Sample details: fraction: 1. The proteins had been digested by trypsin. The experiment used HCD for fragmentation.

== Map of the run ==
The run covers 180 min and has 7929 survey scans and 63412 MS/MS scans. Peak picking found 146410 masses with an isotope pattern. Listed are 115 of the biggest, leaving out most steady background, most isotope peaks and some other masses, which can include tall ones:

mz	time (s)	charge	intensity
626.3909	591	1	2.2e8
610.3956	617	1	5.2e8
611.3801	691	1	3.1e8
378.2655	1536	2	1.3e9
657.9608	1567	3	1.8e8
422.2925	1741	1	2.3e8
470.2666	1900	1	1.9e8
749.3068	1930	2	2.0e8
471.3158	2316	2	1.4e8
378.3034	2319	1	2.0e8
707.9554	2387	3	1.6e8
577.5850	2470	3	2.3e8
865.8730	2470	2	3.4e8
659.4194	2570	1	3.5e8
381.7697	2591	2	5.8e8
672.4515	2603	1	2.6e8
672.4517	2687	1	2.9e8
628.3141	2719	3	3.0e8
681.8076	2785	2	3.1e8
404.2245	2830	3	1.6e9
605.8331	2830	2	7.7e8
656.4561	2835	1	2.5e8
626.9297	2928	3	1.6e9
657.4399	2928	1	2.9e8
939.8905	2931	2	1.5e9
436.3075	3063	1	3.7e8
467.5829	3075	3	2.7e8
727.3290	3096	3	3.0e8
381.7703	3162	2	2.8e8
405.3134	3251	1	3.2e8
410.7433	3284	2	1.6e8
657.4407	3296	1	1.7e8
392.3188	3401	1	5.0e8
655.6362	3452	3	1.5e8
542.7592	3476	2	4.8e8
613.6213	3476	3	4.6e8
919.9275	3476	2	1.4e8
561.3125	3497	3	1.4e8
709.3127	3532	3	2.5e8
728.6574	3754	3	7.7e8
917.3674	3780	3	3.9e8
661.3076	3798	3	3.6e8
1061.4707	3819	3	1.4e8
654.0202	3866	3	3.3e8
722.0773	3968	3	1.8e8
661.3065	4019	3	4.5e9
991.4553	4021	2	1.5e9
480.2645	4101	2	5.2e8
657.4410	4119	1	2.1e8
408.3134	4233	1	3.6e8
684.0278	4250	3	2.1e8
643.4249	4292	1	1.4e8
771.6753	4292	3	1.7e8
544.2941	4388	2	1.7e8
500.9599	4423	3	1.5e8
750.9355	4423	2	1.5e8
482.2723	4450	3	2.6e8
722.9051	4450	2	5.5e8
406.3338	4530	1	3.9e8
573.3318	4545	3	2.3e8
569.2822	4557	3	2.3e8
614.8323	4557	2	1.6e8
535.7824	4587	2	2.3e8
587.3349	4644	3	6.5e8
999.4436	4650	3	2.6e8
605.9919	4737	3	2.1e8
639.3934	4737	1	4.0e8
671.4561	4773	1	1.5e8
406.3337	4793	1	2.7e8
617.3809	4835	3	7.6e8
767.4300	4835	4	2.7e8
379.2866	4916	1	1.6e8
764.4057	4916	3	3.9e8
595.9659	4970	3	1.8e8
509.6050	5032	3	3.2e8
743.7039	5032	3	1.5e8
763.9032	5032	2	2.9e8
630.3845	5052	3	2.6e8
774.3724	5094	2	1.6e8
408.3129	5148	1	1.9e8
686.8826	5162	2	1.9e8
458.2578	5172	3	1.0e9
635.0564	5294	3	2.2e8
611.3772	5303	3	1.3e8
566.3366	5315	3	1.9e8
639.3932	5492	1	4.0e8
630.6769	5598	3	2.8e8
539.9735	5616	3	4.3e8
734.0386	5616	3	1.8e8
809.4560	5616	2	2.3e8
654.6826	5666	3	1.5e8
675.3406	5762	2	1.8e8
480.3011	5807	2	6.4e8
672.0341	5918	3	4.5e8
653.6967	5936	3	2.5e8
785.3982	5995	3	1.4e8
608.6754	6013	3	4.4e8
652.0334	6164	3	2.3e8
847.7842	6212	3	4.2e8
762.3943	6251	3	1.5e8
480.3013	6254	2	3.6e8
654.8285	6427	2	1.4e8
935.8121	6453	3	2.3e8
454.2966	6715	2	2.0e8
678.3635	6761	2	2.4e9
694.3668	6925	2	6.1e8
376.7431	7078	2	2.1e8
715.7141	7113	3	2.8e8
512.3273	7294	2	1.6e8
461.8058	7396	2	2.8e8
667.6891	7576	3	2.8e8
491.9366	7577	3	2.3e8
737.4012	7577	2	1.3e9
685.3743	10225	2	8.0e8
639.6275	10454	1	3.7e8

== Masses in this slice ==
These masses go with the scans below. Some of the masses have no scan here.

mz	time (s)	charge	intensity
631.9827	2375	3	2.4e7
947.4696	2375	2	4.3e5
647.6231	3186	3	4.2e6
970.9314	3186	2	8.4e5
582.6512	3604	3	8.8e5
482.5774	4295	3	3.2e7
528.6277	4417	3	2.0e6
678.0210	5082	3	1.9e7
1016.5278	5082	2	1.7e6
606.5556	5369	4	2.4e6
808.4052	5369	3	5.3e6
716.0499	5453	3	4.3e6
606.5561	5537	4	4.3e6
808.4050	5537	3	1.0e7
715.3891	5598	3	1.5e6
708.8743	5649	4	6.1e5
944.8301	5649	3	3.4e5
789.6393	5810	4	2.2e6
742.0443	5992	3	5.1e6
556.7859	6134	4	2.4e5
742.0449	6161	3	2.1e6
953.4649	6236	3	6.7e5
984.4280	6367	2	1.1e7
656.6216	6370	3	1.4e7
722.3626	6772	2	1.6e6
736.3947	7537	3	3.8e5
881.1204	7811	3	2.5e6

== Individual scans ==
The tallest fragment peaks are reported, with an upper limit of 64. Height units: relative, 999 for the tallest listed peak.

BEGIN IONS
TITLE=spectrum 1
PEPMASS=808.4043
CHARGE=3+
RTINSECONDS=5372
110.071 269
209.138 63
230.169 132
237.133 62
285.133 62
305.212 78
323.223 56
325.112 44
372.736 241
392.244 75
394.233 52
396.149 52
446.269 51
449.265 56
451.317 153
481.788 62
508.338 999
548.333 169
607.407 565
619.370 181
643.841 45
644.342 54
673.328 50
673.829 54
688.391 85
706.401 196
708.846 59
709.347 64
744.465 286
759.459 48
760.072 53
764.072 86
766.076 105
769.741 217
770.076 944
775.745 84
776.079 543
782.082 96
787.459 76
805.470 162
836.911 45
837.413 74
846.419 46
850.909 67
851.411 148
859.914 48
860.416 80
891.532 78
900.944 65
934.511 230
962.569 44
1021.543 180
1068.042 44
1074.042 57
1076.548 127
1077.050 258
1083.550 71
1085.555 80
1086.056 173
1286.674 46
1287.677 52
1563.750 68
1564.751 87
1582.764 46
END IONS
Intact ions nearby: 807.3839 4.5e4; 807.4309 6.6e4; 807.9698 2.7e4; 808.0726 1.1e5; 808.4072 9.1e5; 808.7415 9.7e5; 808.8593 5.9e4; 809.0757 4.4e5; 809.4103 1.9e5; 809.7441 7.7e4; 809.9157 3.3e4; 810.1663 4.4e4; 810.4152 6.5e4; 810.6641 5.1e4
Putative peptide: [TMTpro]-SGVASVESSS[Phospho]GEAFHVGK[TMTpro]
Chance of being right: 0.50
Other contenders: [TMTpro]-SGVASVESS[Phospho]SGEAFHVGK[TMTpro] (prob. 0.45)
These differ only in where the modification sits.
Fragment annotation (top candidate): y1 = 451.317 | y2 = 508.338 | y3 = 607.407 | y4 = 744.465 | y4^2+ = 372.736 | y5 = 891.532 | y5^2+ = 446.269 | y6 = 962.569 | y6^2+ = 481.788 | b1 = 392.244 | b2 = 449.265 | b3 = 548.333 | b4 = 619.370 | b5 = 706.401 | b6 = 805.470 | b7 = 934.511 | b8 = 1021.543 | b5-H2O = 688.391 | b6-H2O = 787.459 | b15-H3PO4^2+ = 859.914 | parent-H3PO4^3+ = 775.745 | int. HV-CO = 209.138 | int. HV = 237.133 | int. FH = 285.133 | immonium H = 110.071 | tag ion = 305.212 | b15-H3PO4^2+ isotope = 860.416

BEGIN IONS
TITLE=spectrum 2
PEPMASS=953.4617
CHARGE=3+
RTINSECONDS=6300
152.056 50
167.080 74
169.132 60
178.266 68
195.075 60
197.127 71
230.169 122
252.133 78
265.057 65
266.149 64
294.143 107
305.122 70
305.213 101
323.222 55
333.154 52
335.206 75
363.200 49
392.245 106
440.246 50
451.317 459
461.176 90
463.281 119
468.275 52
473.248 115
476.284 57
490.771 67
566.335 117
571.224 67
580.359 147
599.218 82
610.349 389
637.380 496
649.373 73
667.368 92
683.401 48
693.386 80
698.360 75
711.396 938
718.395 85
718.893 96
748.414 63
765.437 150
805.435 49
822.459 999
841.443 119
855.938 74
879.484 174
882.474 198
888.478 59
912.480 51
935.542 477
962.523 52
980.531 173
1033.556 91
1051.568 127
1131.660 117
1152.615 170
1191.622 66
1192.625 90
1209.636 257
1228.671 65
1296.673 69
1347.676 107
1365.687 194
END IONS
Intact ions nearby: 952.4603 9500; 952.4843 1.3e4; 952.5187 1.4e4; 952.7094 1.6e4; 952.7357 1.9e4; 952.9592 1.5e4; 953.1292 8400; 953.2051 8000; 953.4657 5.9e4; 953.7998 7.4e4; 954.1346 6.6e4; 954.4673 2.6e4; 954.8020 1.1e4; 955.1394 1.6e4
Putative peptide: [TMTpro]-SAFTPATATGSS[Phospho]PS[Phospho]PVLGQGEK[TMTpro]
Chance of being right: 0.98
Other contenders: nothing close
Fragment annotation: y1 = 451.317 | y2 = 580.359 | y3 = 637.380 | y4 = 765.437 | y5 = 822.459 | y6 = 935.542 | y6^2+ = 468.275 | y8 = 1131.660 | y8^2+ = 566.335 | y10^2+ = 698.360 | b1 = 392.245 | b2 = 463.281 | b3 = 610.349 | b4 = 711.396 | b6 = 879.484 | b7 = 980.531 | b8 = 1051.568 | b9 = 1152.615 | b10 = 1209.636 | b11 = 1296.673 | y4-NH3 = 748.414 | y5-NH3 = 805.435 | y10-H3PO4^2+ = 649.373 | b4-H2O = 693.386 | b7-H2O = 962.523 | b8-H2O = 1033.556 | b10-H2O = 1191.622 | b12-H3PO4 = 1365.687 | a4 = 683.401 | int. PV-CO = 169.132 | int. PV = 197.127 | int. S[Phospho]P = 265.057 | int. PS[Phospho]PV = 461.176 | tag ion = 305.213 | b10-H2O isotope = 1192.625

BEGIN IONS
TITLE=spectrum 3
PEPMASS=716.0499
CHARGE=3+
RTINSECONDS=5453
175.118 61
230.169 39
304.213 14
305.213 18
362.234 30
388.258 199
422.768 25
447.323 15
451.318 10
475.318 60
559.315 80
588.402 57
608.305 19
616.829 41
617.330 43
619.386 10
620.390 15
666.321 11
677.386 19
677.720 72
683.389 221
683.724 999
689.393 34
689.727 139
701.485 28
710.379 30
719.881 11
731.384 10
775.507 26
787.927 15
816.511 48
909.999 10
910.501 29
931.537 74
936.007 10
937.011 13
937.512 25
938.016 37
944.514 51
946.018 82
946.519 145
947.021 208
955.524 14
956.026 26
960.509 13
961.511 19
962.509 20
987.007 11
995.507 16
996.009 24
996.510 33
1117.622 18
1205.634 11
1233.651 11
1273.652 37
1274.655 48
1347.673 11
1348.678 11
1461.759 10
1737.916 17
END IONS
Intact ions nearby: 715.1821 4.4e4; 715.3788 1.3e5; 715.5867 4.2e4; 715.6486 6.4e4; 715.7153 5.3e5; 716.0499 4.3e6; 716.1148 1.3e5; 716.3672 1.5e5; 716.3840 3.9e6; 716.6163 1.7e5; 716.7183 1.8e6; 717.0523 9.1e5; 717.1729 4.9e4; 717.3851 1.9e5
Putative peptide: [TMTpro]-GILLDDGSES[Phospho]PAK[TMTpro]R
Chance of being right: 0.98
Other contenders: nothing close
Fragment annotation: y1 = 175.118 | y2^2+ = 304.213 | y4 = 775.507 | y4^2+ = 388.258 | y8^2+ = 608.305 | b1 = 362.234 | b2 = 475.318 | b3 = 588.402 | b4 = 701.485 | b5 = 816.511 | b6 = 931.537 | y5-H3PO4^2+ = 422.768 | y8-H3PO4 = 1117.622 | y8-H3PO4^2+ = 559.315 | y9-H3PO4^2+ = 616.829 | y10-H3PO4 = 1347.673 | b10-H3PO4 = 1273.652 | a2 = 447.323 | parent-H3PO4^3+ = 683.389 | parent-NH3^3+ = 710.379 | tag ion = 305.213 | y9-H3PO4^2+ isotope = 617.330 | b10-H3PO4 isotope = 1274.655 | y10-H3PO4 isotope = 1348.678

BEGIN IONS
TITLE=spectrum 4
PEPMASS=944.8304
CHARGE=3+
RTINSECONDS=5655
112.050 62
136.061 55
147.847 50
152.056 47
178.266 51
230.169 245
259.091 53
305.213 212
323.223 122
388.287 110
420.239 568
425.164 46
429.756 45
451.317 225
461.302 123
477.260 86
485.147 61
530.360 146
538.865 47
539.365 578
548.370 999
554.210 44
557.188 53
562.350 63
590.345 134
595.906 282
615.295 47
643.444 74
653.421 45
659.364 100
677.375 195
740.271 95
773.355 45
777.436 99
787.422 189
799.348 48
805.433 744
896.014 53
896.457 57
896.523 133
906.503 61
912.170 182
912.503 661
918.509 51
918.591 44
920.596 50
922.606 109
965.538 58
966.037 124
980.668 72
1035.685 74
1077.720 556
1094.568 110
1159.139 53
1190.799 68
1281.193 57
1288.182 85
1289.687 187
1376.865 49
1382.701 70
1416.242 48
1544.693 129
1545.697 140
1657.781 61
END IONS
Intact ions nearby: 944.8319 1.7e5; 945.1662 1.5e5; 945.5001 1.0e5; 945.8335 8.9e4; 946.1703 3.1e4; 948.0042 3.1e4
Putative peptide: [TMTpro]-N[Deamidated]GLS[Phospho]QPSEEEADIPK[TMTpro]PK[TMTpro]
Chance of being right: 0.85
Other contenders: nothing close
Fragment annotation: y1 = 451.317 | y2 = 548.370 | y3 = 980.668 | y4 = 1077.720 | y4^2+ = 539.365 | y5 = 1190.799 | y5^2+ = 595.906 | y6^2+ = 653.421 | y7 = 1376.865 | b1 = 420.239 | b2 = 477.260 | b3 = 590.345 | y2-H2O = 530.360 | y12-H2O^2+ = 965.538 | y12-NH3^2+ = 966.037 | b4-H3PO4 = 659.364 | b5-H3PO4 = 787.422 | b12-H3PO4 = 1544.693 | b13-H3PO4 = 1657.781 | a3 = 562.350 | parent-H3PO4^3+ = 912.170 | int. EE = 259.091 | int. IPK[TMTpro] = 643.444 | tag ion = 305.213 | b12-H3PO4 isotope = 1545.697

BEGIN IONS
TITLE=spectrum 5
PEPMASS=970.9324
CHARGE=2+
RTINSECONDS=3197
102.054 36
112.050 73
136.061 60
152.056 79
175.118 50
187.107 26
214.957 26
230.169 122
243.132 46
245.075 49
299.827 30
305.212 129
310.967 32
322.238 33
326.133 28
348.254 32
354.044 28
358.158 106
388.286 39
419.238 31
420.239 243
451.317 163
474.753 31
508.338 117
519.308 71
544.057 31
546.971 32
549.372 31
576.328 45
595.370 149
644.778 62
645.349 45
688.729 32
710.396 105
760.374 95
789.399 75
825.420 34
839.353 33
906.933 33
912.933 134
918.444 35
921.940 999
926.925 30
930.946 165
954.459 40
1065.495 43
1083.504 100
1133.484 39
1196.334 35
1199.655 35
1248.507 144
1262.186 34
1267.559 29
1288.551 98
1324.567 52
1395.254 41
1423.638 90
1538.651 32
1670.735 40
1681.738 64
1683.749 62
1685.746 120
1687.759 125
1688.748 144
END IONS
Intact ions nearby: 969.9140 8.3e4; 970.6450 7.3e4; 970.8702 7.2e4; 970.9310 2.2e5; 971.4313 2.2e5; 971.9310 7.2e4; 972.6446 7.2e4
Putative peptide: [TMTpro]-DVGS[Phospho]DEEDDSGK[TMTpro]
Chance of being right: 0.99
Other contenders: nothing close
Fragment annotation: y1 = 451.317 | y2 = 508.338 | y3 = 595.370 | y4 = 710.396 | y5 = 825.420 | y6 = 954.459 | y7 = 1083.504 | b1 = 420.239 | b2 = 519.308 | b3 = 576.328 | y7-H2O = 1065.495 | y9-H3PO4 = 1267.559 | y10-H3PO4 = 1324.567 | y11-H3PO4 = 1423.638 | b4-H3PO4 = 645.349 | b5-H3PO4 = 760.374 | b8-H3PO4 = 1133.484 | b9-H3PO4 = 1248.507 | parent-H3PO4^2+ = 921.940 | int. DE = 245.075 | immonium E = 102.054 | tag ion = 305.212

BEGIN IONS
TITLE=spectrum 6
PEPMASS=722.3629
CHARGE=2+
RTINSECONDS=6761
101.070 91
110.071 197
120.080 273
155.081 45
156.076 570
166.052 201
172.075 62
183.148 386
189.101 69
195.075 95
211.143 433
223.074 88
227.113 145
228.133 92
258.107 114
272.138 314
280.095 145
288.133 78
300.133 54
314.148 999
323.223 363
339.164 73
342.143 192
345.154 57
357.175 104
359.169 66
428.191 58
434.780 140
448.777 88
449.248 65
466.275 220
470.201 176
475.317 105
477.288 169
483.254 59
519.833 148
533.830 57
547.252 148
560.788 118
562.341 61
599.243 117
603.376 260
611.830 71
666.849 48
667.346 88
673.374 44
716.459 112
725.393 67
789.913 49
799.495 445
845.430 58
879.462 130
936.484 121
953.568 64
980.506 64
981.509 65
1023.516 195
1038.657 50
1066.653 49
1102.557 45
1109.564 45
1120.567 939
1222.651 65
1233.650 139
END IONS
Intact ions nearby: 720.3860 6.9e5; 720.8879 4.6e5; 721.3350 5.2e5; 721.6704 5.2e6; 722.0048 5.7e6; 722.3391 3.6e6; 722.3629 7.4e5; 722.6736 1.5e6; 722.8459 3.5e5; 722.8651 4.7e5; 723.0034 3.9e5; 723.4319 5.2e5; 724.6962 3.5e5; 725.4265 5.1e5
Putative peptide: [TMTpro]-GLQLT[Phospho]PGIGGM[Oxidation]
Chance of being right: 0.99
Other contenders: nothing close
Fragment annotation: y1 = 166.052 | y2 = 223.074 | y3 = 280.095 | y6 = 547.252 | b2 = 475.317 | b3 = 603.376 | b4 = 716.459 | y6-CH4SO = 483.254 | b5-H3PO4 = 799.495 | b5-H2O = 879.462 | b7-H3PO4 = 953.568 | b8-H3PO4 = 1066.653 | parent-H3PO4^2+ = 673.374 | immonium Q = 101.070

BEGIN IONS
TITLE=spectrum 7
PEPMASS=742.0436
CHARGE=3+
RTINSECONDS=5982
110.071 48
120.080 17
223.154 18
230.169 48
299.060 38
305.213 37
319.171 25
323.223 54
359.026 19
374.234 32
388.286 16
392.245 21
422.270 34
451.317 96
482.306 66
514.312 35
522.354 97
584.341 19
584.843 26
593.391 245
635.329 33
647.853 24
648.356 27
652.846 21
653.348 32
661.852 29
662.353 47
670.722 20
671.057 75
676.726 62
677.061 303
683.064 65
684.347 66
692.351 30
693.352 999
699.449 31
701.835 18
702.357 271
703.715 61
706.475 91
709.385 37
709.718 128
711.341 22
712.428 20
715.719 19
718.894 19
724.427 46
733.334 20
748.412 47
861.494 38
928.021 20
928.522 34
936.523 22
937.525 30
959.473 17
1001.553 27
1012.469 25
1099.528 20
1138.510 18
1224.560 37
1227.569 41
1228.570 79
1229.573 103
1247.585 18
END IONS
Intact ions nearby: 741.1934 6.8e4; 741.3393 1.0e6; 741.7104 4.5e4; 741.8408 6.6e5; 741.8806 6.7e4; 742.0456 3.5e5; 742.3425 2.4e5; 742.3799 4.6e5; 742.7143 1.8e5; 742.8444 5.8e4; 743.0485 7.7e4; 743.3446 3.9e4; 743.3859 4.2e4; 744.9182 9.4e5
Putative peptide: [TMTpro]-SSS[Phospho]SLLAS[Phospho]PSHIAAK[TMTpro]
Chance of being right: 0.35
Other contenders: [TMTpro]-SS[Phospho]SSLLAS[Phospho]PSHIAAK[TMTpro] (prob. 0.30); [TMTpro]-SSSS[Phospho]LLAS[Phospho]PSHIAAK[TMTpro] (prob. 0.25)
These differ only in where the modification sits.
Fragment annotation (top candidate): y1 = 451.317 | y2 = 522.354 | y3 = 593.391 | y4 = 706.475 | y5^2+ = 422.270 | y7^2+ = 514.312 | b1 = 392.245 | b6 = 959.473 | y9-H3PO4^2+ = 584.341 | b4-H3PO4 = 635.329 | b5-H3PO4 = 748.412 | b6-H3PO4 = 861.494 | b8-H3PO4 = 1099.528 | parent-H3PO4^3+ = 709.385 | immonium H = 110.071 | tag ion = 305.213 | y9-H3PO4^2+ isotope = 584.843

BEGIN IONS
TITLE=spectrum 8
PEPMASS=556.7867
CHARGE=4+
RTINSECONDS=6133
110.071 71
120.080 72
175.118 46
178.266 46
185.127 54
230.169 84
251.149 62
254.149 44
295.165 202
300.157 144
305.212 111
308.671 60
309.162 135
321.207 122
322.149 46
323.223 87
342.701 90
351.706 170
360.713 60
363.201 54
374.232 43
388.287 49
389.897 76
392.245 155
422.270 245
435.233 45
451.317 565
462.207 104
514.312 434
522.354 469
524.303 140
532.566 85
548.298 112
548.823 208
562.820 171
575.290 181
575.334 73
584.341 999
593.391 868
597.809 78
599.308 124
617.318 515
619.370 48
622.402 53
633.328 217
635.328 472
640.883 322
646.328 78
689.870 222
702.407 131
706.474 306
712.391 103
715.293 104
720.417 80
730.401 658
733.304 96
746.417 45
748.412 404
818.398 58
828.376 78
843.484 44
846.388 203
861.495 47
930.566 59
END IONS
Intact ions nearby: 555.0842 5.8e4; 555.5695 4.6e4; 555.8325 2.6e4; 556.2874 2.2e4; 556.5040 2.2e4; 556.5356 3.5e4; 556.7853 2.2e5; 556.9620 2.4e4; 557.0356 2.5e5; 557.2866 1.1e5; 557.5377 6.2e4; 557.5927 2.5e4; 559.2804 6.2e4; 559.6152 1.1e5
Putative peptide: [TMTpro]-SS[Phospho]SSLLAS[Phospho]PSHIAAK[TMTpro]
Chance of being right: 0.60
Other contenders: [TMTpro]-SSS[Phospho]SLLAS[Phospho]PSHIAAK[TMTpro] (prob. 0.35)
These differ only in where the modification sits.
Fragment annotation (top candidate): y1 = 451.317 | y2 = 522.354 | y3 = 593.391 | y4 = 706.474 | y5^2+ = 422.270 | y6 = 930.566 | y7^2+ = 514.312 | y8^2+ = 597.809 | y9^2+ = 633.328 | y10^2+ = 689.870 | y11^2+ = 746.417 | b1 = 392.245 | b4 = 733.304 | b5 = 846.388 | y8-H3PO4^2+ = 548.823 | y9-H3PO4^2+ = 584.341 | y10-H3PO4^2+ = 640.883 | b3-H3PO4 = 548.298 | b4-H3PO4 = 635.328 | b4-H2O = 715.293 | b5-H3PO4 = 748.412 | b5-H2O = 828.376 | b6-H3PO4 = 861.495 | a5 = 818.398 | int. LA = 185.127 | int. HI = 251.149 | int. PSH = 322.149 | int. PSHI = 435.233 | immonium H = 110.071 | tag ion = 305.212

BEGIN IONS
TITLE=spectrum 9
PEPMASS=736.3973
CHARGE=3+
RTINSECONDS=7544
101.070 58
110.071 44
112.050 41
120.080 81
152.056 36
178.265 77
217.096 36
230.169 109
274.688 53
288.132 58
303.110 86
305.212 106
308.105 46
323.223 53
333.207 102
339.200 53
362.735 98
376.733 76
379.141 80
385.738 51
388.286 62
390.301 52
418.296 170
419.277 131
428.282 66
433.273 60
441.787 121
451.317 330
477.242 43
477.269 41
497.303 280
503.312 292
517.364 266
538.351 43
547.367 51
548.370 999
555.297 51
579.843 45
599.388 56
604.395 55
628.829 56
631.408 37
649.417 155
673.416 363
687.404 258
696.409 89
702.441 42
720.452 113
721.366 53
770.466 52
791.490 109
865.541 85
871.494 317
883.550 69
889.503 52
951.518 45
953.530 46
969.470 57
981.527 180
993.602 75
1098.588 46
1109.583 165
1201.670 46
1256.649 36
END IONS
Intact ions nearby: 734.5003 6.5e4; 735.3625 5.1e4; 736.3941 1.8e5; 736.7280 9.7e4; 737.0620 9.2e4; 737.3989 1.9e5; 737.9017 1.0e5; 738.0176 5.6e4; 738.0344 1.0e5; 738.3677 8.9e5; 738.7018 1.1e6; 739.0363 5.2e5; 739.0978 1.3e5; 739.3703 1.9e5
Putative peptide: [TMTpro]-IVSS[Phospho]PLQFC[Carbamidomethyl]AATPK[TMTpro]
Chance of being right: 0.98
Other contenders: nothing close
Fragment annotation: y1 = 451.317 | y2 = 548.370 | y2^2+ = 274.688 | y3 = 649.417 | y4 = 720.452 | y5 = 791.490 | y6 = 951.518 | y7 = 1098.588 | b1 = 418.296 | b2 = 517.364 | b3 = 604.395 | b6 = 981.527 | b7 = 1109.583 | b8 = 1256.649 | y3-H2O = 631.408 | y4-H2O = 702.441 | b4-H3PO4 = 673.416 | b5-H3PO4 = 770.466 | b6-H3PO4 = 883.550 | a1 = 390.301 | a6 = 953.530 | int. C[Carbamidomethyl]AA = 303.110 | int. FC[Carbamidomethyl] = 308.105 | int. PLQ = 339.200 | int. FC[Carbamidomethyl]A = 379.141 | immonium Q = 101.070 | immonium F = 120.080 | tag ion = 305.212

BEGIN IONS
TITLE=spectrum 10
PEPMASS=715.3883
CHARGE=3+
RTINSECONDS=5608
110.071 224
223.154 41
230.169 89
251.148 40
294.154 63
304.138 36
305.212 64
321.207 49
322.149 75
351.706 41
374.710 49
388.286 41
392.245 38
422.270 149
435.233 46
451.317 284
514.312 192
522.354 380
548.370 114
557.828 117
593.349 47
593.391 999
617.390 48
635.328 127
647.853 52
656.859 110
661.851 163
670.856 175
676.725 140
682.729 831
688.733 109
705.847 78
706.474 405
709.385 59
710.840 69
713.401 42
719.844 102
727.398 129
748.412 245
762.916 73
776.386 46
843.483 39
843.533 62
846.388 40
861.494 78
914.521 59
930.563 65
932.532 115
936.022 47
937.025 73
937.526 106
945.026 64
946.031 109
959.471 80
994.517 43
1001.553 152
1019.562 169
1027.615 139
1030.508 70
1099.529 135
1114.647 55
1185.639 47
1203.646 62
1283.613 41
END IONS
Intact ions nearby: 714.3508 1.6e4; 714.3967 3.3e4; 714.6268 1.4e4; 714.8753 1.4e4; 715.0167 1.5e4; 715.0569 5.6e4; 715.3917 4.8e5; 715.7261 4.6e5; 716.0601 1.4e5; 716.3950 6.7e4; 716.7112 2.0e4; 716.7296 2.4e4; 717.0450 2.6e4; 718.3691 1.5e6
Putative peptide: [TMTpro]-SSS[Phospho]SLLASPSHIAAK[TMTpro]
Chance of being right: 0.40
Other contenders: [TMTpro]-SS[Phospho]SSLLASPSHIAAK[TMTpro] (prob. 0.25); [TMTpro]-SSSS[Phospho]LLASPSHIAAK[TMTpro] (prob. 0.25); [TMTpro]-S[Phospho]SSSLLASPSHIAAK[TMTpro] (prob. 0.05)
These differ only in where the modification sits.
Fragment annotation (top candidate): y1 = 451.317 | y2 = 522.354 | y3 = 593.391 | y4 = 706.474 | y5 = 843.533 | y5^2+ = 422.270 | y6 = 930.563 | y7 = 1027.615 | y7^2+ = 514.312 | y8 = 1114.647 | y8^2+ = 557.828 | y9^2+ = 593.349 | b1 = 392.245 | b5 = 846.388 | b6 = 959.471 | b7 = 1030.508 | b11^2+ = 719.844 | b12^2+ = 776.386 | b4-H3PO4 = 635.328 | b5-H3PO4 = 748.412 | b6-H3PO4 = 861.494 | b7-H3PO4 = 932.532 | b8-H3PO4 = 1019.562 | b8-H2O = 1099.529 | b10-H3PO4 = 1203.646 | b10-H2O = 1283.613 | b11-H3PO4^2+ = 670.856 | b11-H2O^2+ = 710.840 | b12-H3PO4^2+ = 727.398 | b13-H3PO4^2+ = 762.916 | parent-H3PO4^3+ = 682.729 | parent-H2O^3+ = 709.385 | int. HI-CO = 223.154 | int. HI = 251.148 | int. PSH-H2O = 304.138 | int. PSH = 322.149 | int. PSHI = 435.233 | immonium H = 110.071 | tag ion = 305.212

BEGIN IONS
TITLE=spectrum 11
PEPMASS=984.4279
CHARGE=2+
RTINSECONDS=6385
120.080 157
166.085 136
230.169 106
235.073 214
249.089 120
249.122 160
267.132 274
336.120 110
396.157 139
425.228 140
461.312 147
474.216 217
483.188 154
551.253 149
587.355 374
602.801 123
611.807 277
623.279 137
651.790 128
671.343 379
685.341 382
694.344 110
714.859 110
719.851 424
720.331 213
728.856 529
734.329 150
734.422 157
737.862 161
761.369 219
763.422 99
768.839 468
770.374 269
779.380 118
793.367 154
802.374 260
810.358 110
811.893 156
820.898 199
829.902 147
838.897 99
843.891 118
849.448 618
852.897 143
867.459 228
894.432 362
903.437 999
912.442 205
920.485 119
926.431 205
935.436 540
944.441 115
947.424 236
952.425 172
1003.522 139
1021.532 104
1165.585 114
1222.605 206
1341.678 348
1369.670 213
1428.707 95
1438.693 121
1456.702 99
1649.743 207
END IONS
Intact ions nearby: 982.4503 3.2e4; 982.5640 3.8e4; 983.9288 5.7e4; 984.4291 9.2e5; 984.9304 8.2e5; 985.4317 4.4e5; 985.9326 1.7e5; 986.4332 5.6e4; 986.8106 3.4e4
Putative peptide: [TMTpro]-RGS[Phospho]FDATGSGFSM[Oxidation]TF
Chance of being right: 0.99
Other contenders: nothing close
Fragment annotation: y1 = 166.085 | y2 = 267.132 | b1 = 461.312 | b5 = 947.424 | b11^2+ = 734.329 | y2-H2O = 249.122 | y3-H2O = 396.157 | y4-H2O = 483.188 | b3-H3PO4 = 587.355 | b4-H3PO4 = 734.422 | b5-H3PO4 = 849.448 | b6-H3PO4 = 920.485 | b7-H3PO4 = 1021.532 | b7-H2O^2+ = 551.253 | b9-H3PO4 = 1165.585 | b9-H2O^2+ = 623.279 | b10-H3PO4 = 1222.605 | b10-H3PO4^2+ = 611.807 | b10-H2O^2+ = 651.790 | b11-H3PO4 = 1369.670 | b12-H3PO4 = 1456.702 | b12-H3PO4^2+ = 728.856 | b12-H2O^2+ = 768.839 | b13-H3PO4^2+ = 802.374 | b14-H3PO4^2+ = 852.897 | parent-H3PO4^2+ = 935.436 | parent-CH4SO^2+ = 952.425 | int. SM[Oxidation] = 235.073 | int. M[Oxidation]T = 249.089 | int. SM[Oxidation]T = 336.120 | immonium F = 120.080

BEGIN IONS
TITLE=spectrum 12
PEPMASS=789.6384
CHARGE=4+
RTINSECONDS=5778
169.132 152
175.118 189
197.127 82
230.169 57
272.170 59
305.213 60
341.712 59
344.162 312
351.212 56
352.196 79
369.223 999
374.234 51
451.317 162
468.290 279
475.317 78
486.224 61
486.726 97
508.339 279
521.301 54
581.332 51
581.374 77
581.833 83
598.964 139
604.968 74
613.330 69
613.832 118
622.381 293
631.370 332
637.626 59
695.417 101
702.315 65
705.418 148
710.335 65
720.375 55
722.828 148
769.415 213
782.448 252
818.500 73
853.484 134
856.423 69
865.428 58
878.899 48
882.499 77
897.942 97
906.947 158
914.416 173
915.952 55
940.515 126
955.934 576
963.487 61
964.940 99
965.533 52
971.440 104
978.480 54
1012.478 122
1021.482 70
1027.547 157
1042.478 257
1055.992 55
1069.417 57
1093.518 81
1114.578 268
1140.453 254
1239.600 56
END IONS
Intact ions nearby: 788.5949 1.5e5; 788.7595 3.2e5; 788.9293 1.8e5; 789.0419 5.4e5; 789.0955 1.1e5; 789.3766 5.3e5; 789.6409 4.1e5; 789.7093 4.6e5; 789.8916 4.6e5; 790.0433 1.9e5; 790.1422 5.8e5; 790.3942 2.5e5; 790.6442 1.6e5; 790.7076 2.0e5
Putative peptide: [TMTpro]-AVSS[Phospho]PPTS[Phospho]PRPGSAATISSSASNIVPPR
Chance of being right: 0.65
Other contenders: [TMTpro]-AVS[Phospho]SPPTS[Phospho]PRPGSAATISSSASNIVPPR (prob. 0.15); [TMTpro]-AVSS[Phospho]PPT[Phospho]SPRPGSAATISSSASNIVPPR (prob. 0.10)
These differ only in where the modification sits.
Fragment annotation (top candidate): y1 = 175.118 | y2 = 272.170 | y3 = 369.223 | y4 = 468.290 | y5 = 581.374 | y6 = 695.417 | y7 = 782.448 | y8 = 853.484 | y9 = 940.515 | y10 = 1027.547 | y11 = 1114.578 | b2 = 475.317 | b10^2+ = 722.828 | b14^2+ = 878.899 | b15^2+ = 914.416 | b16^2+ = 964.940 | b17^2+ = 1021.482 | y3-H2O = 351.212 | y3-NH3 = 352.196 | b4-H3PO4 = 631.370 | b8-H3PO4 = 1093.518 | b15-H3PO4^2+ = 865.428 | b16-H3PO4^2+ = 915.952 | b16-H2O^2+ = 955.934 | b17-H2O^2+ = 1012.478 | b18-H2O^2+ = 1055.992 | int. VP-CO = 169.132 | int. VP = 197.127 | tag ion = 305.213

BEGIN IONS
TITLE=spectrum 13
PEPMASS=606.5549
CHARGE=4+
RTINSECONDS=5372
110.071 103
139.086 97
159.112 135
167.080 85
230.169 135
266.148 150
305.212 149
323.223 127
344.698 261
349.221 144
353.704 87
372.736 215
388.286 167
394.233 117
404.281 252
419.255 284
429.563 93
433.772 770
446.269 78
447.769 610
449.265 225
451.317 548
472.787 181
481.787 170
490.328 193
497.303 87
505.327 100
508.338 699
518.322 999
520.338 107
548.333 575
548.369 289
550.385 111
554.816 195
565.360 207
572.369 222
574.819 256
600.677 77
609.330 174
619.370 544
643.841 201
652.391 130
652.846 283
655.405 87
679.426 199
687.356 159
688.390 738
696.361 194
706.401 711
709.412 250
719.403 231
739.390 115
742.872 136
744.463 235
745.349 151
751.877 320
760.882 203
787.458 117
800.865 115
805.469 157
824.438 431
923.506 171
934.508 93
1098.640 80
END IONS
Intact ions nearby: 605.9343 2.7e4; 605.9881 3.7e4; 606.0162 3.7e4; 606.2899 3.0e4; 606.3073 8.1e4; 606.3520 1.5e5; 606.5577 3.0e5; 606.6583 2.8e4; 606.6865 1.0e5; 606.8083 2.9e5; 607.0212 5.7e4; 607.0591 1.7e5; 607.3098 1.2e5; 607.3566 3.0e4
Putative peptide: [TMTpro]-SGVASVESSS[Phospho]GEAFHVGK[TMTpro]
Chance of being right: 0.85
Other contenders: [TMTpro]-SGVASVESS[Phospho]SGEAFHVGK[TMTpro] (prob. 0.10)
These differ only in where the modification sits.
Fragment annotation (top candidate): y1 = 451.317 | y2 = 508.338 | y4 = 744.463 | y4^2+ = 372.736 | y5^2+ = 446.269 | y6^2+ = 481.787 | y8^2+ = 574.819 | y11^2+ = 745.349 | b2 = 449.265 | b3 = 548.333 | b4 = 619.370 | b5 = 706.401 | b6 = 805.469 | b7 = 934.508 | y2-H2O = 490.328 | y9-H3PO4^2+ = 609.330 | y10-H3PO4^2+ = 652.846 | y11-H3PO4^2+ = 696.361 | y12-H3PO4^2+ = 760.882 | y12-H2O^2+ = 800.865 | b5-H2O = 688.390 | b6-H2O = 787.458 | a3 = 520.338 | immonium H = 110.071 | tag ion = 305.212

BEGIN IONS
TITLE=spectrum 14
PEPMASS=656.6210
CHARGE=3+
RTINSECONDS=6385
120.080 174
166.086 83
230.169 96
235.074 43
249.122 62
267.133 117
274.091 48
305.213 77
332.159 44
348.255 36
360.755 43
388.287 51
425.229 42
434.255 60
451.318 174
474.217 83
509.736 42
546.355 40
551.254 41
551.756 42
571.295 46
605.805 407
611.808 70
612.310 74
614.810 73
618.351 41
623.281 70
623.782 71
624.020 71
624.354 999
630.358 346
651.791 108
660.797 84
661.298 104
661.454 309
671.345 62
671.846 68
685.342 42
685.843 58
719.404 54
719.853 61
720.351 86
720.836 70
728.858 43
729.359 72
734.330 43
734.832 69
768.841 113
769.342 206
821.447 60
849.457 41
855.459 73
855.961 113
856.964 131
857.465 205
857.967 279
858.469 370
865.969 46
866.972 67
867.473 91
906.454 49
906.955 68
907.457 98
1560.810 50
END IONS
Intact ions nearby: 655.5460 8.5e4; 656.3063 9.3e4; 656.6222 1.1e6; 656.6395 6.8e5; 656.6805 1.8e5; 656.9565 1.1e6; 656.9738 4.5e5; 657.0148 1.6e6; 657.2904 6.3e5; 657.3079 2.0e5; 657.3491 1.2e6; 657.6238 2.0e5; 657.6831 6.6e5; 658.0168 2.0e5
Same neutral mass as scan 11, at another charge and at about the same time. Shared peaks include scan 11's b11^2+, y1 and y2.
Putative peptide: [TMTpro]-RGS[Phospho]FDATGSGFSM[Oxidation]TF
Chance of being right: 0.90
Other contenders: [TMTpro]-RGSFDATGS[Phospho]GFSM[Oxidation]TF (prob. 0.05)
These differ only in where the modification sits.
Fragment annotation (top candidate): y1 = 166.086 | y2 = 267.133 | b5^2+ = 474.217 | b6^2+ = 509.736 | b10^2+ = 660.797 | b11^2+ = 734.330 | y2-H2O = 249.122 | b5-H3PO4 = 849.457 | b5-H3PO4^2+ = 425.229 | b7-H2O^2+ = 551.254 | b9-H2O^2+ = 623.281 | b10-H3PO4^2+ = 611.808 | b10-H2O^2+ = 651.791 | b12-H3PO4^2+ = 728.858 | b12-H2O^2+ = 768.841 | immonium F = 120.080 | tag ion = 305.213 | b7-H2O^2+ isotope = 551.756 | b10-H3PO4^2+ isotope = 612.310 | b9-H2O^2+ isotope = 623.782 | b10^2+ isotope = 661.298 | b12-H3PO4^2+ isotope = 729.359 | b11^2+ isotope = 734.832 | b12-H2O^2+ isotope = 769.342

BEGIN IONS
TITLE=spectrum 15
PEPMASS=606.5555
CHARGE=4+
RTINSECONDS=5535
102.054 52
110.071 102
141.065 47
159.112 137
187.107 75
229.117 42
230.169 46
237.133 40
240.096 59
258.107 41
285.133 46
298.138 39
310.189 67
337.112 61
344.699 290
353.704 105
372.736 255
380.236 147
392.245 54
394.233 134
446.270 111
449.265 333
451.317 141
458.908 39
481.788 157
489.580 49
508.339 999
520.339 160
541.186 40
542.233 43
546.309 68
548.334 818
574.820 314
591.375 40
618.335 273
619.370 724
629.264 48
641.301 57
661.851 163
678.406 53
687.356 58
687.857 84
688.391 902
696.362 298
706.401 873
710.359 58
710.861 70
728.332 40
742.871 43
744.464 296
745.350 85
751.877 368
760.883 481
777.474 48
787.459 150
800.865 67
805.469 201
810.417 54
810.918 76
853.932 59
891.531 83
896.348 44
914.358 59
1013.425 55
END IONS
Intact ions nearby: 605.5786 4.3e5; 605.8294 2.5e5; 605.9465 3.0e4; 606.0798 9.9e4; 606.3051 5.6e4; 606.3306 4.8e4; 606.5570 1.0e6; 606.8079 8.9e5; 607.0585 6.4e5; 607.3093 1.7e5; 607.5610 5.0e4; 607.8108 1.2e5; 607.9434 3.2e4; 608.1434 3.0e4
The same precursor as scan 13, but 3 min later. A modification may sit on another residue here, which would move the fragments between the two sites. The peaks in common include that scan's y1, y2, y4, y4^2+, y5^2+, y6^2+, y8^2+ and y11^2+.
Putative peptide: [TMTpro]-SGVASVES[Phospho]SSGEAFHVGK[TMTpro]
Chance of being right: 0.90
Other contenders: [TMTpro]-SGVASVESS[Phospho]SGEAFHVGK[TMTpro] (prob. 0.10)
These differ only in where the modification sits.
Fragment annotation (top candidate): y1 = 451.317 | y2 = 508.339 | y4 = 744.464 | y4^2+ = 372.736 | y5 = 891.531 | y5^2+ = 446.270 | y6^2+ = 481.788 | y7^2+ = 546.309 | y8^2+ = 574.820 | y9^2+ = 618.335 | y10^2+ = 661.851 | y11^2+ = 745.350 | b1 = 392.245 | b2 = 449.265 | b3 = 548.334 | b4 = 619.370 | b5 = 706.401 | b6 = 805.469 | y11-H3PO4^2+ = 696.362 | y12-H3PO4^2+ = 760.883 | y12-H2O^2+ = 800.865 | y13-H3PO4^2+ = 810.417 | y14-H3PO4^2+ = 853.932 | b5-H2O = 688.391 | b6-H2O = 787.459 | a3 = 520.339 | a4 = 591.375 | a5 = 678.406 | a6 = 777.474 | int. SV-CO = 159.112 | int. SV = 187.107 | int. VE = 229.117 | int. HV = 237.133 | int. GEA-H2O = 240.096 | int. GEA = 258.107 | int. FH = 285.133 | immonium E = 102.054 | immonium H = 110.071 | y13-H3PO4^2+ isotope = 810.918

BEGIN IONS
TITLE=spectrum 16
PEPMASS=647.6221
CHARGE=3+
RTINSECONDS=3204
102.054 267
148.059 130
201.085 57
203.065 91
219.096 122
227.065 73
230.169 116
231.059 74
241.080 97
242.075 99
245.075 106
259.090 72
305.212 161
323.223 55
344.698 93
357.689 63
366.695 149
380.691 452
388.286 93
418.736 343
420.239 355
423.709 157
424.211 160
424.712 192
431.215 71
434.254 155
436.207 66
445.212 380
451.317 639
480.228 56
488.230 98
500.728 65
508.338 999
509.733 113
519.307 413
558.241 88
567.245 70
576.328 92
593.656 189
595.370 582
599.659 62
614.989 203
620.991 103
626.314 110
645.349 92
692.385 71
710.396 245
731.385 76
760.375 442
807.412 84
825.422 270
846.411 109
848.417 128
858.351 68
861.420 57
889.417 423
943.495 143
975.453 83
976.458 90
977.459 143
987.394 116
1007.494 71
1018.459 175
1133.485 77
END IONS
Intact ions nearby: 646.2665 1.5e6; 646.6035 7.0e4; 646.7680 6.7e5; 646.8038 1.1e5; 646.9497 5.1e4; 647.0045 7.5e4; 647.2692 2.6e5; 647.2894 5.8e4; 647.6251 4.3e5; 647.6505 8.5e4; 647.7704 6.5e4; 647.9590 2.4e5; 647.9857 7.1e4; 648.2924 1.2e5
Same neutral mass as scan 5, in a different charge state and at about the same time. The peaks in common include scan 5's b1, b2, b3, y1, y2, y3, y4 and y5.
Putative peptide: [TMTpro]-DVGS[Phospho]DEEDDSGK[TMTpro]
Chance of being right: 0.99
Other contenders: nothing close
Fragment annotation: y1 = 451.317 | y2 = 508.338 | y3 = 595.370 | y4 = 710.396 | y5 = 825.422 | b1 = 420.239 | b2 = 519.307 | b3 = 576.328 | b5 = 858.351 | b6 = 987.394 | y4-H2O = 692.385 | y5-H2O = 807.412 | b4-H3PO4 = 645.349 | b5-H3PO4 = 760.375 | b6-H3PO4 = 889.417 | b7-H3PO4 = 1018.459 | b8-H3PO4 = 1133.485 | int. DS = 203.065 | int. DE-H2O = 227.065 | int. DD = 231.059 | int. EE-H2O = 241.080 | int. DE = 245.075 | int. EE = 259.090 | immonium E = 102.054 | tag ion = 305.212

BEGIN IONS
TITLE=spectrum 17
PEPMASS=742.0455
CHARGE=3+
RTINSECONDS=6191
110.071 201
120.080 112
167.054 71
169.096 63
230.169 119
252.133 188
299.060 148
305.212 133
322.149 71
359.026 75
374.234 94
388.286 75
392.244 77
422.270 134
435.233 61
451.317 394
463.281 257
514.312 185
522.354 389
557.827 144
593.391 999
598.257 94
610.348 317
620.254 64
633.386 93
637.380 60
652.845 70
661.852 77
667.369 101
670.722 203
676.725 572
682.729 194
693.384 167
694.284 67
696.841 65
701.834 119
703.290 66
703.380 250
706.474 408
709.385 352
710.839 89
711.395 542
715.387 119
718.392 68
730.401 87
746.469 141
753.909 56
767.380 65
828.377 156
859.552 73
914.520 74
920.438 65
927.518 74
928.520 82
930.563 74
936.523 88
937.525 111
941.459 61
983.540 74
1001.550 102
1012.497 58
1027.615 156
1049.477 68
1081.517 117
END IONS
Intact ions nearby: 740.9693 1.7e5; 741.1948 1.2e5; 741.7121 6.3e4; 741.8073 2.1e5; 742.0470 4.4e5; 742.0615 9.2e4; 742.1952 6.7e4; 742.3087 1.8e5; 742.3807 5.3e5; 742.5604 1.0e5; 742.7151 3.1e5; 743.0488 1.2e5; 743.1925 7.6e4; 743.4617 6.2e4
Putative peptide: [TMTpro]-SSS[Phospho]S[Phospho]LLASPSHIAAK[TMTpro]
Chance of being right: 0.30
Other contenders: [TMTpro]-SS[Phospho]SS[Phospho]LLASPSHIAAK[TMTpro] (prob. 0.30); [TMTpro]-SS[Phospho]S[Phospho]SLLASPSHIAAK[TMTpro] (prob. 0.30)
These differ only in where the modification sits.
Fragment annotation (top candidate): y1 = 451.317 | y2 = 522.354 | y3 = 593.391 | y4 = 706.474 | y5^2+ = 422.270 | y6 = 930.563 | y7 = 1027.615 | y7^2+ = 514.312 | y8^2+ = 557.827 | b1 = 392.244 | b5-H3PO4 = 828.377 | b6-H3PO4 = 941.459 | b7-H3PO4 = 1012.497 | b11-H3PO4^2+ = 710.839 | b12-H3PO4^2+ = 767.380 | parent-H3PO4^3+ = 709.385 | int. PSH = 322.149 | int. PSHI = 435.233 | immonium H = 110.071 | tag ion = 305.212

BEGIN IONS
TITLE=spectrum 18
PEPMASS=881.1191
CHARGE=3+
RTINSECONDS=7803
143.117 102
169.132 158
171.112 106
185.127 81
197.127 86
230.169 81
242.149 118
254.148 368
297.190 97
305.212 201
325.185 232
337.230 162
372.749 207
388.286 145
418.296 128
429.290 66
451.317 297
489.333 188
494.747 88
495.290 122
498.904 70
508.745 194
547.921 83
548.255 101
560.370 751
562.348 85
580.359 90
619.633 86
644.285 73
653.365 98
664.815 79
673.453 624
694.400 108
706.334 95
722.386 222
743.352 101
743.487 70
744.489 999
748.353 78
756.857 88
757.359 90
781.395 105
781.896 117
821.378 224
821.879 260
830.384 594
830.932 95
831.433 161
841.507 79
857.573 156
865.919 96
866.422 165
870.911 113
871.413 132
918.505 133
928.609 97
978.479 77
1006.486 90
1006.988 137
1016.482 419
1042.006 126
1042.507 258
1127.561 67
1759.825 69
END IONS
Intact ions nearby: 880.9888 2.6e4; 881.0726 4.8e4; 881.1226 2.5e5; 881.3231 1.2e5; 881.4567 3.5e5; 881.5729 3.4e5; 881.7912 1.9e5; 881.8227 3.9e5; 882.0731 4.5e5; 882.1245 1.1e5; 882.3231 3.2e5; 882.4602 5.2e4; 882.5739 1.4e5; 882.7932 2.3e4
Putative peptide: [TMTpro]-GPGHS[Phospho]PVPSQTTEVPVGALGIAVS
Chance of being right: 0.90
Other contenders: nothing close
Fragment annotation: b4 = 653.365 | b7 = 1016.482 | b7^2+ = 508.745 | b10^2+ = 664.815 | b13^2+ = 830.384 | b17^2+ = 1006.486 | b18^2+ = 1042.006 | b5-H3PO4 = 722.386 | b7-H3PO4 = 918.505 | b11-H2O^2+ = 706.334 | b12-H2O^2+ = 756.857 | b13-H3PO4^2+ = 781.395 | b13-H2O^2+ = 821.378 | b14-H3PO4^2+ = 830.932 | b14-H2O^2+ = 870.911 | int. GAL = 242.149 | int. PVG = 254.148 | int. PVGA = 325.185 | int. PVGALG = 495.290 | int. PSQTTE = 644.285 | tag ion = 305.212 | b12-H2O^2+ isotope = 757.359 | b13-H3PO4^2+ isotope = 781.896 | b13-H2O^2+ isotope = 821.879 | b14-H3PO4^2+ isotope = 831.433 | b14-H2O^2+ isotope = 871.413 | b17^2+ isotope = 1006.988 | b18^2+ isotope = 1042.507

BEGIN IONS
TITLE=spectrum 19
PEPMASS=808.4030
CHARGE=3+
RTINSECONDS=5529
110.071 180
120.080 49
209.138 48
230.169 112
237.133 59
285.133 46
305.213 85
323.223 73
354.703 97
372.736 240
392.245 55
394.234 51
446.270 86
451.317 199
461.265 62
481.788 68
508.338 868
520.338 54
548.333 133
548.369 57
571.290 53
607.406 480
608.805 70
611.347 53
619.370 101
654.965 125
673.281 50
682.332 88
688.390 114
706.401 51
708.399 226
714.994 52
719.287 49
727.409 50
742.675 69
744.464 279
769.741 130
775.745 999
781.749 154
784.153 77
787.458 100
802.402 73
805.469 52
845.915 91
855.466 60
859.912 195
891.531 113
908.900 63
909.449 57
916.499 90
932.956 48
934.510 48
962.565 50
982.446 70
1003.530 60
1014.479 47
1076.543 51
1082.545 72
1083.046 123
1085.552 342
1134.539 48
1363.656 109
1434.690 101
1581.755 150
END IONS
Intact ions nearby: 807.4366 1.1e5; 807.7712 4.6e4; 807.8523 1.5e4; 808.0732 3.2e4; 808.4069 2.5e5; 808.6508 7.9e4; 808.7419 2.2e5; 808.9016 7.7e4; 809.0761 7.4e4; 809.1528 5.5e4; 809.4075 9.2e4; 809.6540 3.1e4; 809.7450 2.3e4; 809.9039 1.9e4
Putative peptide: [TMTpro]-SGVASVES[Phospho]SSGEAFHVGK[TMTpro]
Chance of being right: 0.45
Other contenders: [TMTpro]-SGVASVESS[Phospho]SGEAFHVGK[TMTpro] (prob. 0.25); [TMTpro]-SGVASVESSS[Phospho]GEAFHVGK[TMTpro] (prob. 0.20)
These differ only in where the modification sits.
Fragment annotation (top candidate): y1 = 451.317 | y2 = 508.338 | y3 = 607.406 | y4 = 744.464 | y4^2+ = 372.736 | y5 = 891.531 | y5^2+ = 446.270 | y6 = 962.565 | y6^2+ = 481.788 | b1 = 392.245 | b3 = 548.333 | b4 = 619.370 | b5 = 706.401 | b6 = 805.469 | b7 = 934.510 | b15^2+ = 908.900 | b5-H2O = 688.390 | b6-H2O = 787.458 | b7-H2O = 916.499 | b8-H3PO4 = 1003.530 | b12-H3PO4 = 1363.656 | b13-H3PO4 = 1434.690 | b14-H3PO4 = 1581.755 | b15-H3PO4^2+ = 859.912 | b16-H3PO4^2+ = 909.449 | a3 = 520.338 | parent-H3PO4^3+ = 775.745 | parent-H2O^3+ = 802.402 | int. HV-CO = 209.138 | int. HV = 237.133 | int. FH = 285.133 | immonium H = 110.071 | immonium F = 120.080 | tag ion = 305.213

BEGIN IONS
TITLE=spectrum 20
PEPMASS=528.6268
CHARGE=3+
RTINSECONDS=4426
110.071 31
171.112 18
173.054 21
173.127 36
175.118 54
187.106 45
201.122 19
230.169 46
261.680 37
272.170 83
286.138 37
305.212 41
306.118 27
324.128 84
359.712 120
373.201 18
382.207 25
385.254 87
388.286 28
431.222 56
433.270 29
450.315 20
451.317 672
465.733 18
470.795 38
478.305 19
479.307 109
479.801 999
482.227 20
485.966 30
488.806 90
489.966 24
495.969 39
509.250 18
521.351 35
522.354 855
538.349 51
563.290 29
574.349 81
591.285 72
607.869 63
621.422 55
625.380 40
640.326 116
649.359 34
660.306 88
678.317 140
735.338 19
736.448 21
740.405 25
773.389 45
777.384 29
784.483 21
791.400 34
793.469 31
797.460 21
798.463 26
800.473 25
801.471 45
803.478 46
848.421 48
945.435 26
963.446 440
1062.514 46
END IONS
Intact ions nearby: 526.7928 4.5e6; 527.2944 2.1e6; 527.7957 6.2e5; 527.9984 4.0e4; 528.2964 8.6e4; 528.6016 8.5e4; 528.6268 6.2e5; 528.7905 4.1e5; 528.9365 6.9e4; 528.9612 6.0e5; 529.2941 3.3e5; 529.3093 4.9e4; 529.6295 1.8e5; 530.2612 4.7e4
Putative peptide: GEHPGLSIGDVAK[TMTpro]
Chance of being right: 0.99
Other contenders: nothing close
Fragment annotation: y1 = 451.317 | y2 = 522.354 | y2^2+ = 261.680 | y3 = 621.422 | y4 = 736.448 | y5 = 793.469 | b3 = 324.128 | b6 = 591.285 | b7 = 678.317 | b8 = 791.400 | b9 = 848.421 | b10 = 963.446 | b10^2+ = 482.227 | b11 = 1062.514 | b3-H2O = 306.118 | b7-H2O = 660.306 | b8-H2O = 773.389 | b10-H2O = 945.435 | a6 = 563.290 | int. GL = 171.112 | int. GD = 173.054 | int. LS-CO = 173.127 | int. LS = 201.122 | int. IGD = 286.138 | immonium H = 110.071 | tag ion = 305.212

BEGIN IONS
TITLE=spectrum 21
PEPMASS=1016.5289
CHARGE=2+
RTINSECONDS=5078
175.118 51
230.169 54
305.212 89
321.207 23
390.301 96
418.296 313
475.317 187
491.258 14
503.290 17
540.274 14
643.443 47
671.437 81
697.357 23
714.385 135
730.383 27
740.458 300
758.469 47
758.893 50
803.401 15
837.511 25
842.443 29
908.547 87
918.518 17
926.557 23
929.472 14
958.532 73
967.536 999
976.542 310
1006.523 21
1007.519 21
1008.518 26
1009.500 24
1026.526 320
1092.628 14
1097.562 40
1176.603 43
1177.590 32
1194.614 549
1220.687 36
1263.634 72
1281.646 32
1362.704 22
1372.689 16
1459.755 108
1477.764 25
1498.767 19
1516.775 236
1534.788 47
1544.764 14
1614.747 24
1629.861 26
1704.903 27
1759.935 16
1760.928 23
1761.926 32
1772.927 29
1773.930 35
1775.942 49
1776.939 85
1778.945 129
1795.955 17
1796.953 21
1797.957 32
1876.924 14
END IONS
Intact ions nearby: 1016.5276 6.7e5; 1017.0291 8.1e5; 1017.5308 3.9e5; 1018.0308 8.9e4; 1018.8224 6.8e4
Putative peptide: [TMTpro]-LGPVS[Phospho]PAPSQPNSQIR
Chance of being right: 0.99
Other contenders: nothing close
Fragment annotation: y1 = 175.118 | y4 = 503.290 | y6 = 714.385 | y7 = 842.443 | y8 = 929.472 | y9 = 1026.526 | y10 = 1097.562 | y11 = 1194.614 | y15 = 1614.747 | b1 = 418.296 | b2 = 475.317 | b4 = 671.437 | b7 = 1006.523 | y6-NH3 = 697.357 | y9-H2O = 1008.518 | y9-NH3 = 1009.500 | y10-H2O^2+ = 540.274 | y11-H2O = 1176.603 | y11-NH3 = 1177.590 | y12-H3PO4 = 1263.634 | y13-H3PO4 = 1362.704 | y14-H3PO4 = 1459.755 | y14-H3PO4^2+ = 730.383 | y15-H3PO4 = 1516.775 | y15-H3PO4^2+ = 758.893 | b5-H3PO4 = 740.458 | b6-H3PO4 = 837.511 | b7-H3PO4 = 908.547 | b9-H3PO4 = 1092.628 | b10-H3PO4 = 1220.687 | a1 = 390.301 | a4 = 643.443 | parent-H3PO4^2+ = 967.536 | parent-H2O^2+ = 1007.519 | tag ion = 305.212

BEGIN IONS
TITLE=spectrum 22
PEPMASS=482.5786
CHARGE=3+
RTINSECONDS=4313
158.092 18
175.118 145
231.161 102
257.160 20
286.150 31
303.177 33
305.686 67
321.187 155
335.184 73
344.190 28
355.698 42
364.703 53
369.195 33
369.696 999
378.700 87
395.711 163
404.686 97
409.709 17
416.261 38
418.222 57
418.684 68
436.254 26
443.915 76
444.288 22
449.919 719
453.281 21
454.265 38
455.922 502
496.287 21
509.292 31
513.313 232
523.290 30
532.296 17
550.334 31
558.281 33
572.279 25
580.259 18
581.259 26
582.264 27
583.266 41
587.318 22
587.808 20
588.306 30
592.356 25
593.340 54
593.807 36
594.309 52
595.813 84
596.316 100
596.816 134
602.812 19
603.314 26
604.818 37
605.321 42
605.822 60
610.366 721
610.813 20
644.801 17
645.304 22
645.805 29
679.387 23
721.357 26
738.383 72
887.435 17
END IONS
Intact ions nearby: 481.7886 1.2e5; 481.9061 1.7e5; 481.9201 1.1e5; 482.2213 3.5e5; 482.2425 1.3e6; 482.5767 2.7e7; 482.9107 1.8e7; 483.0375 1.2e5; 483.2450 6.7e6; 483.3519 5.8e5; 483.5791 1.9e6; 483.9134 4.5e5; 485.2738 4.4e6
Putative peptide: [TMTpro]-MRSSS[Phospho]LPGAR
Chance of being right: 0.60
Other contenders: [TMTpro]-MRSS[Phospho]SLPGAR (prob. 0.35)
These differ only in where the modification sits.
Fragment annotation (top candidate): y1 = 175.118 | y3 = 303.177 | y5 = 513.313 | y5^2+ = 257.160 | b1 = 436.254 | b2 = 592.356 | b3 = 679.387 | b7^2+ = 572.279 | y1-NH3 = 158.092 | y3-NH3 = 286.150 | y5-NH3 = 496.287 | y7-H3PO4^2+ = 335.184 | y8-H3PO4^2+ = 378.700 | y8-H2O^2+ = 418.684 | b5-H3PO4^2+ = 418.222 | b7-H3PO4^2+ = 523.290 | b9-H3PO4^2+ = 587.318 | parent-H3PO4^3+ = 449.919

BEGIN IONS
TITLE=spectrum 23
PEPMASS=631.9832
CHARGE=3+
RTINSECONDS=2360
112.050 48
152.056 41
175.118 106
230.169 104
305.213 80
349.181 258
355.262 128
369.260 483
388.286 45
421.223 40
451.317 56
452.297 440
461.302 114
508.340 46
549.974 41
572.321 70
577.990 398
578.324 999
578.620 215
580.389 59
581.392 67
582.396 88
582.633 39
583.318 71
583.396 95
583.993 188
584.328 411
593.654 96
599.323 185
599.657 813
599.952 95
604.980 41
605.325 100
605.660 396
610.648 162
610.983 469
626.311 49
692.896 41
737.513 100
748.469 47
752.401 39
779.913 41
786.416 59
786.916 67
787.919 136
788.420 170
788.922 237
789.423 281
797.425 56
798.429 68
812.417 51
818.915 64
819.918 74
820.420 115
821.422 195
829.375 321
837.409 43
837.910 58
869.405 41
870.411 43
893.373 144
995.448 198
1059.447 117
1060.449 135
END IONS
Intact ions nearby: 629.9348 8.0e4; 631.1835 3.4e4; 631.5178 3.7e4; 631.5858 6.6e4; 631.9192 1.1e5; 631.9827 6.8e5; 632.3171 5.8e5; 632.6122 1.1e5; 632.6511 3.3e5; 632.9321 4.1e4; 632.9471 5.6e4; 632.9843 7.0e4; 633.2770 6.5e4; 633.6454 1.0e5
Putative peptide: [TMTpro]-K[TMTpro]PS[Phospho]PGM[Oxidation]QDSSR
Chance of being right: 0.95
Other contenders: nothing close
Fragment annotation: y1 = 175.118 | y3 = 349.181 | y8 = 893.373 | b1 = 737.513 | b1^2+ = 369.260 | b5^2+ = 578.324 | y8-CH4SO = 829.375 | y10-H3PO4 = 1059.447 | b3-H3PO4^2+ = 452.297 | parent-H3PO4^3+ = 599.323 | parent-CH4SO^3+ = 610.648 | parent-NH3^3+ = 626.311 | tag ion = 305.213 | y10-H3PO4 isotope = 1060.449

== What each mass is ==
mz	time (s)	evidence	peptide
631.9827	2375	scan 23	[TMTpro]-K[TMTpro]PS[Phospho]PGM[Oxidation]QDSSR
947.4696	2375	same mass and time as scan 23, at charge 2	[TMTpro]-K[TMTpro]PS[Phospho]PGM[Oxidation]QDSSR
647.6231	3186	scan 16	[TMTpro]-DVGS[Phospho]DEEDDSGK[TMTpro]
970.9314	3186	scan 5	[TMTpro]-DVGS[Phospho]DEEDDSGK[TMTpro]
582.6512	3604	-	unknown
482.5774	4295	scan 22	[TMTpro]-MRSSS[Phospho]LPGAR (site uncertain)
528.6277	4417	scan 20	GEHPGLSIGDVAK[TMTpro]
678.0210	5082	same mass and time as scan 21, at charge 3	[TMTpro]-LGPVS[Phospho]PAPSQPNSQIR
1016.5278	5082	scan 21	[TMTpro]-LGPVS[Phospho]PAPSQPNSQIR
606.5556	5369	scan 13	[TMTpro]-SGVASVESSS[Phospho]GEAFHVGK[TMTpro] (site uncertain)
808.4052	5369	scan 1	[TMTpro]-SGVASVESSS[Phospho]GEAFHVGK[TMTpro] (site uncertain)
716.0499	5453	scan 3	[TMTpro]-GILLDDGSES[Phospho]PAK[TMTpro]R
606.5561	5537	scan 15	[TMTpro]-SGVASVES[Phospho]SSGEAFHVGK[TMTpro] (site uncertain)
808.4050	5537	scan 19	[TMTpro]-SGVASVES[Phospho]SSGEAFHVGK[TMTpro] (site uncertain)
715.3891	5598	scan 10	[TMTpro]-SSS[Phospho]SLLASPSHIAAK[TMTpro] (site uncertain)
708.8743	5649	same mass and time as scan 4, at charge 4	[TMTpro]-N[Deamidated]GLS[Phospho]QPSEEEADIPK[TMTpro]PK[TMTpro]
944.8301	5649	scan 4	[TMTpro]-N[Deamidated]GLS[Phospho]QPSEEEADIPK[TMTpro]PK[TMTpro]
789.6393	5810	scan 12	[TMTpro]-AVSS[Phospho]PPTS[Phospho]PRPGSAATISSSASNIVPPR (site uncertain)
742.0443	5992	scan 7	[TMTpro]-SSS[Phospho]SLLAS[Phospho]PSHIAAK[TMTpro] (site uncertain)
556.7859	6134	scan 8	[TMTpro]-SS[Phospho]SSLLAS[Phospho]PSHIAAK[TMTpro] (site uncertain)
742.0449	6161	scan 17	[TMTpro]-SSS[Phospho]S[Phospho]LLASPSHIAAK[TMTpro] (site uncertain)
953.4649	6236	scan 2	[TMTpro]-SAFTPATATGSS[Phospho]PS[Phospho]PVLGQGEK[TMTpro]
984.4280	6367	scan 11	[TMTpro]-RGS[Phospho]FDATGSGFSM[Oxidation]TF
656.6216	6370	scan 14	[TMTpro]-RGS[Phospho]FDATGSGFSM[Oxidation]TF (site uncertain)
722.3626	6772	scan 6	[TMTpro]-GLQLT[Phospho]PGIGGM[Oxidation]
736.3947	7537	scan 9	[TMTpro]-IVSS[Phospho]PLQFC[Carbamidomethyl]AATPK[TMTpro]
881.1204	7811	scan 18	[TMTpro]-GPGHS[Phospho]PVPSQTTEVPVGALGIAVS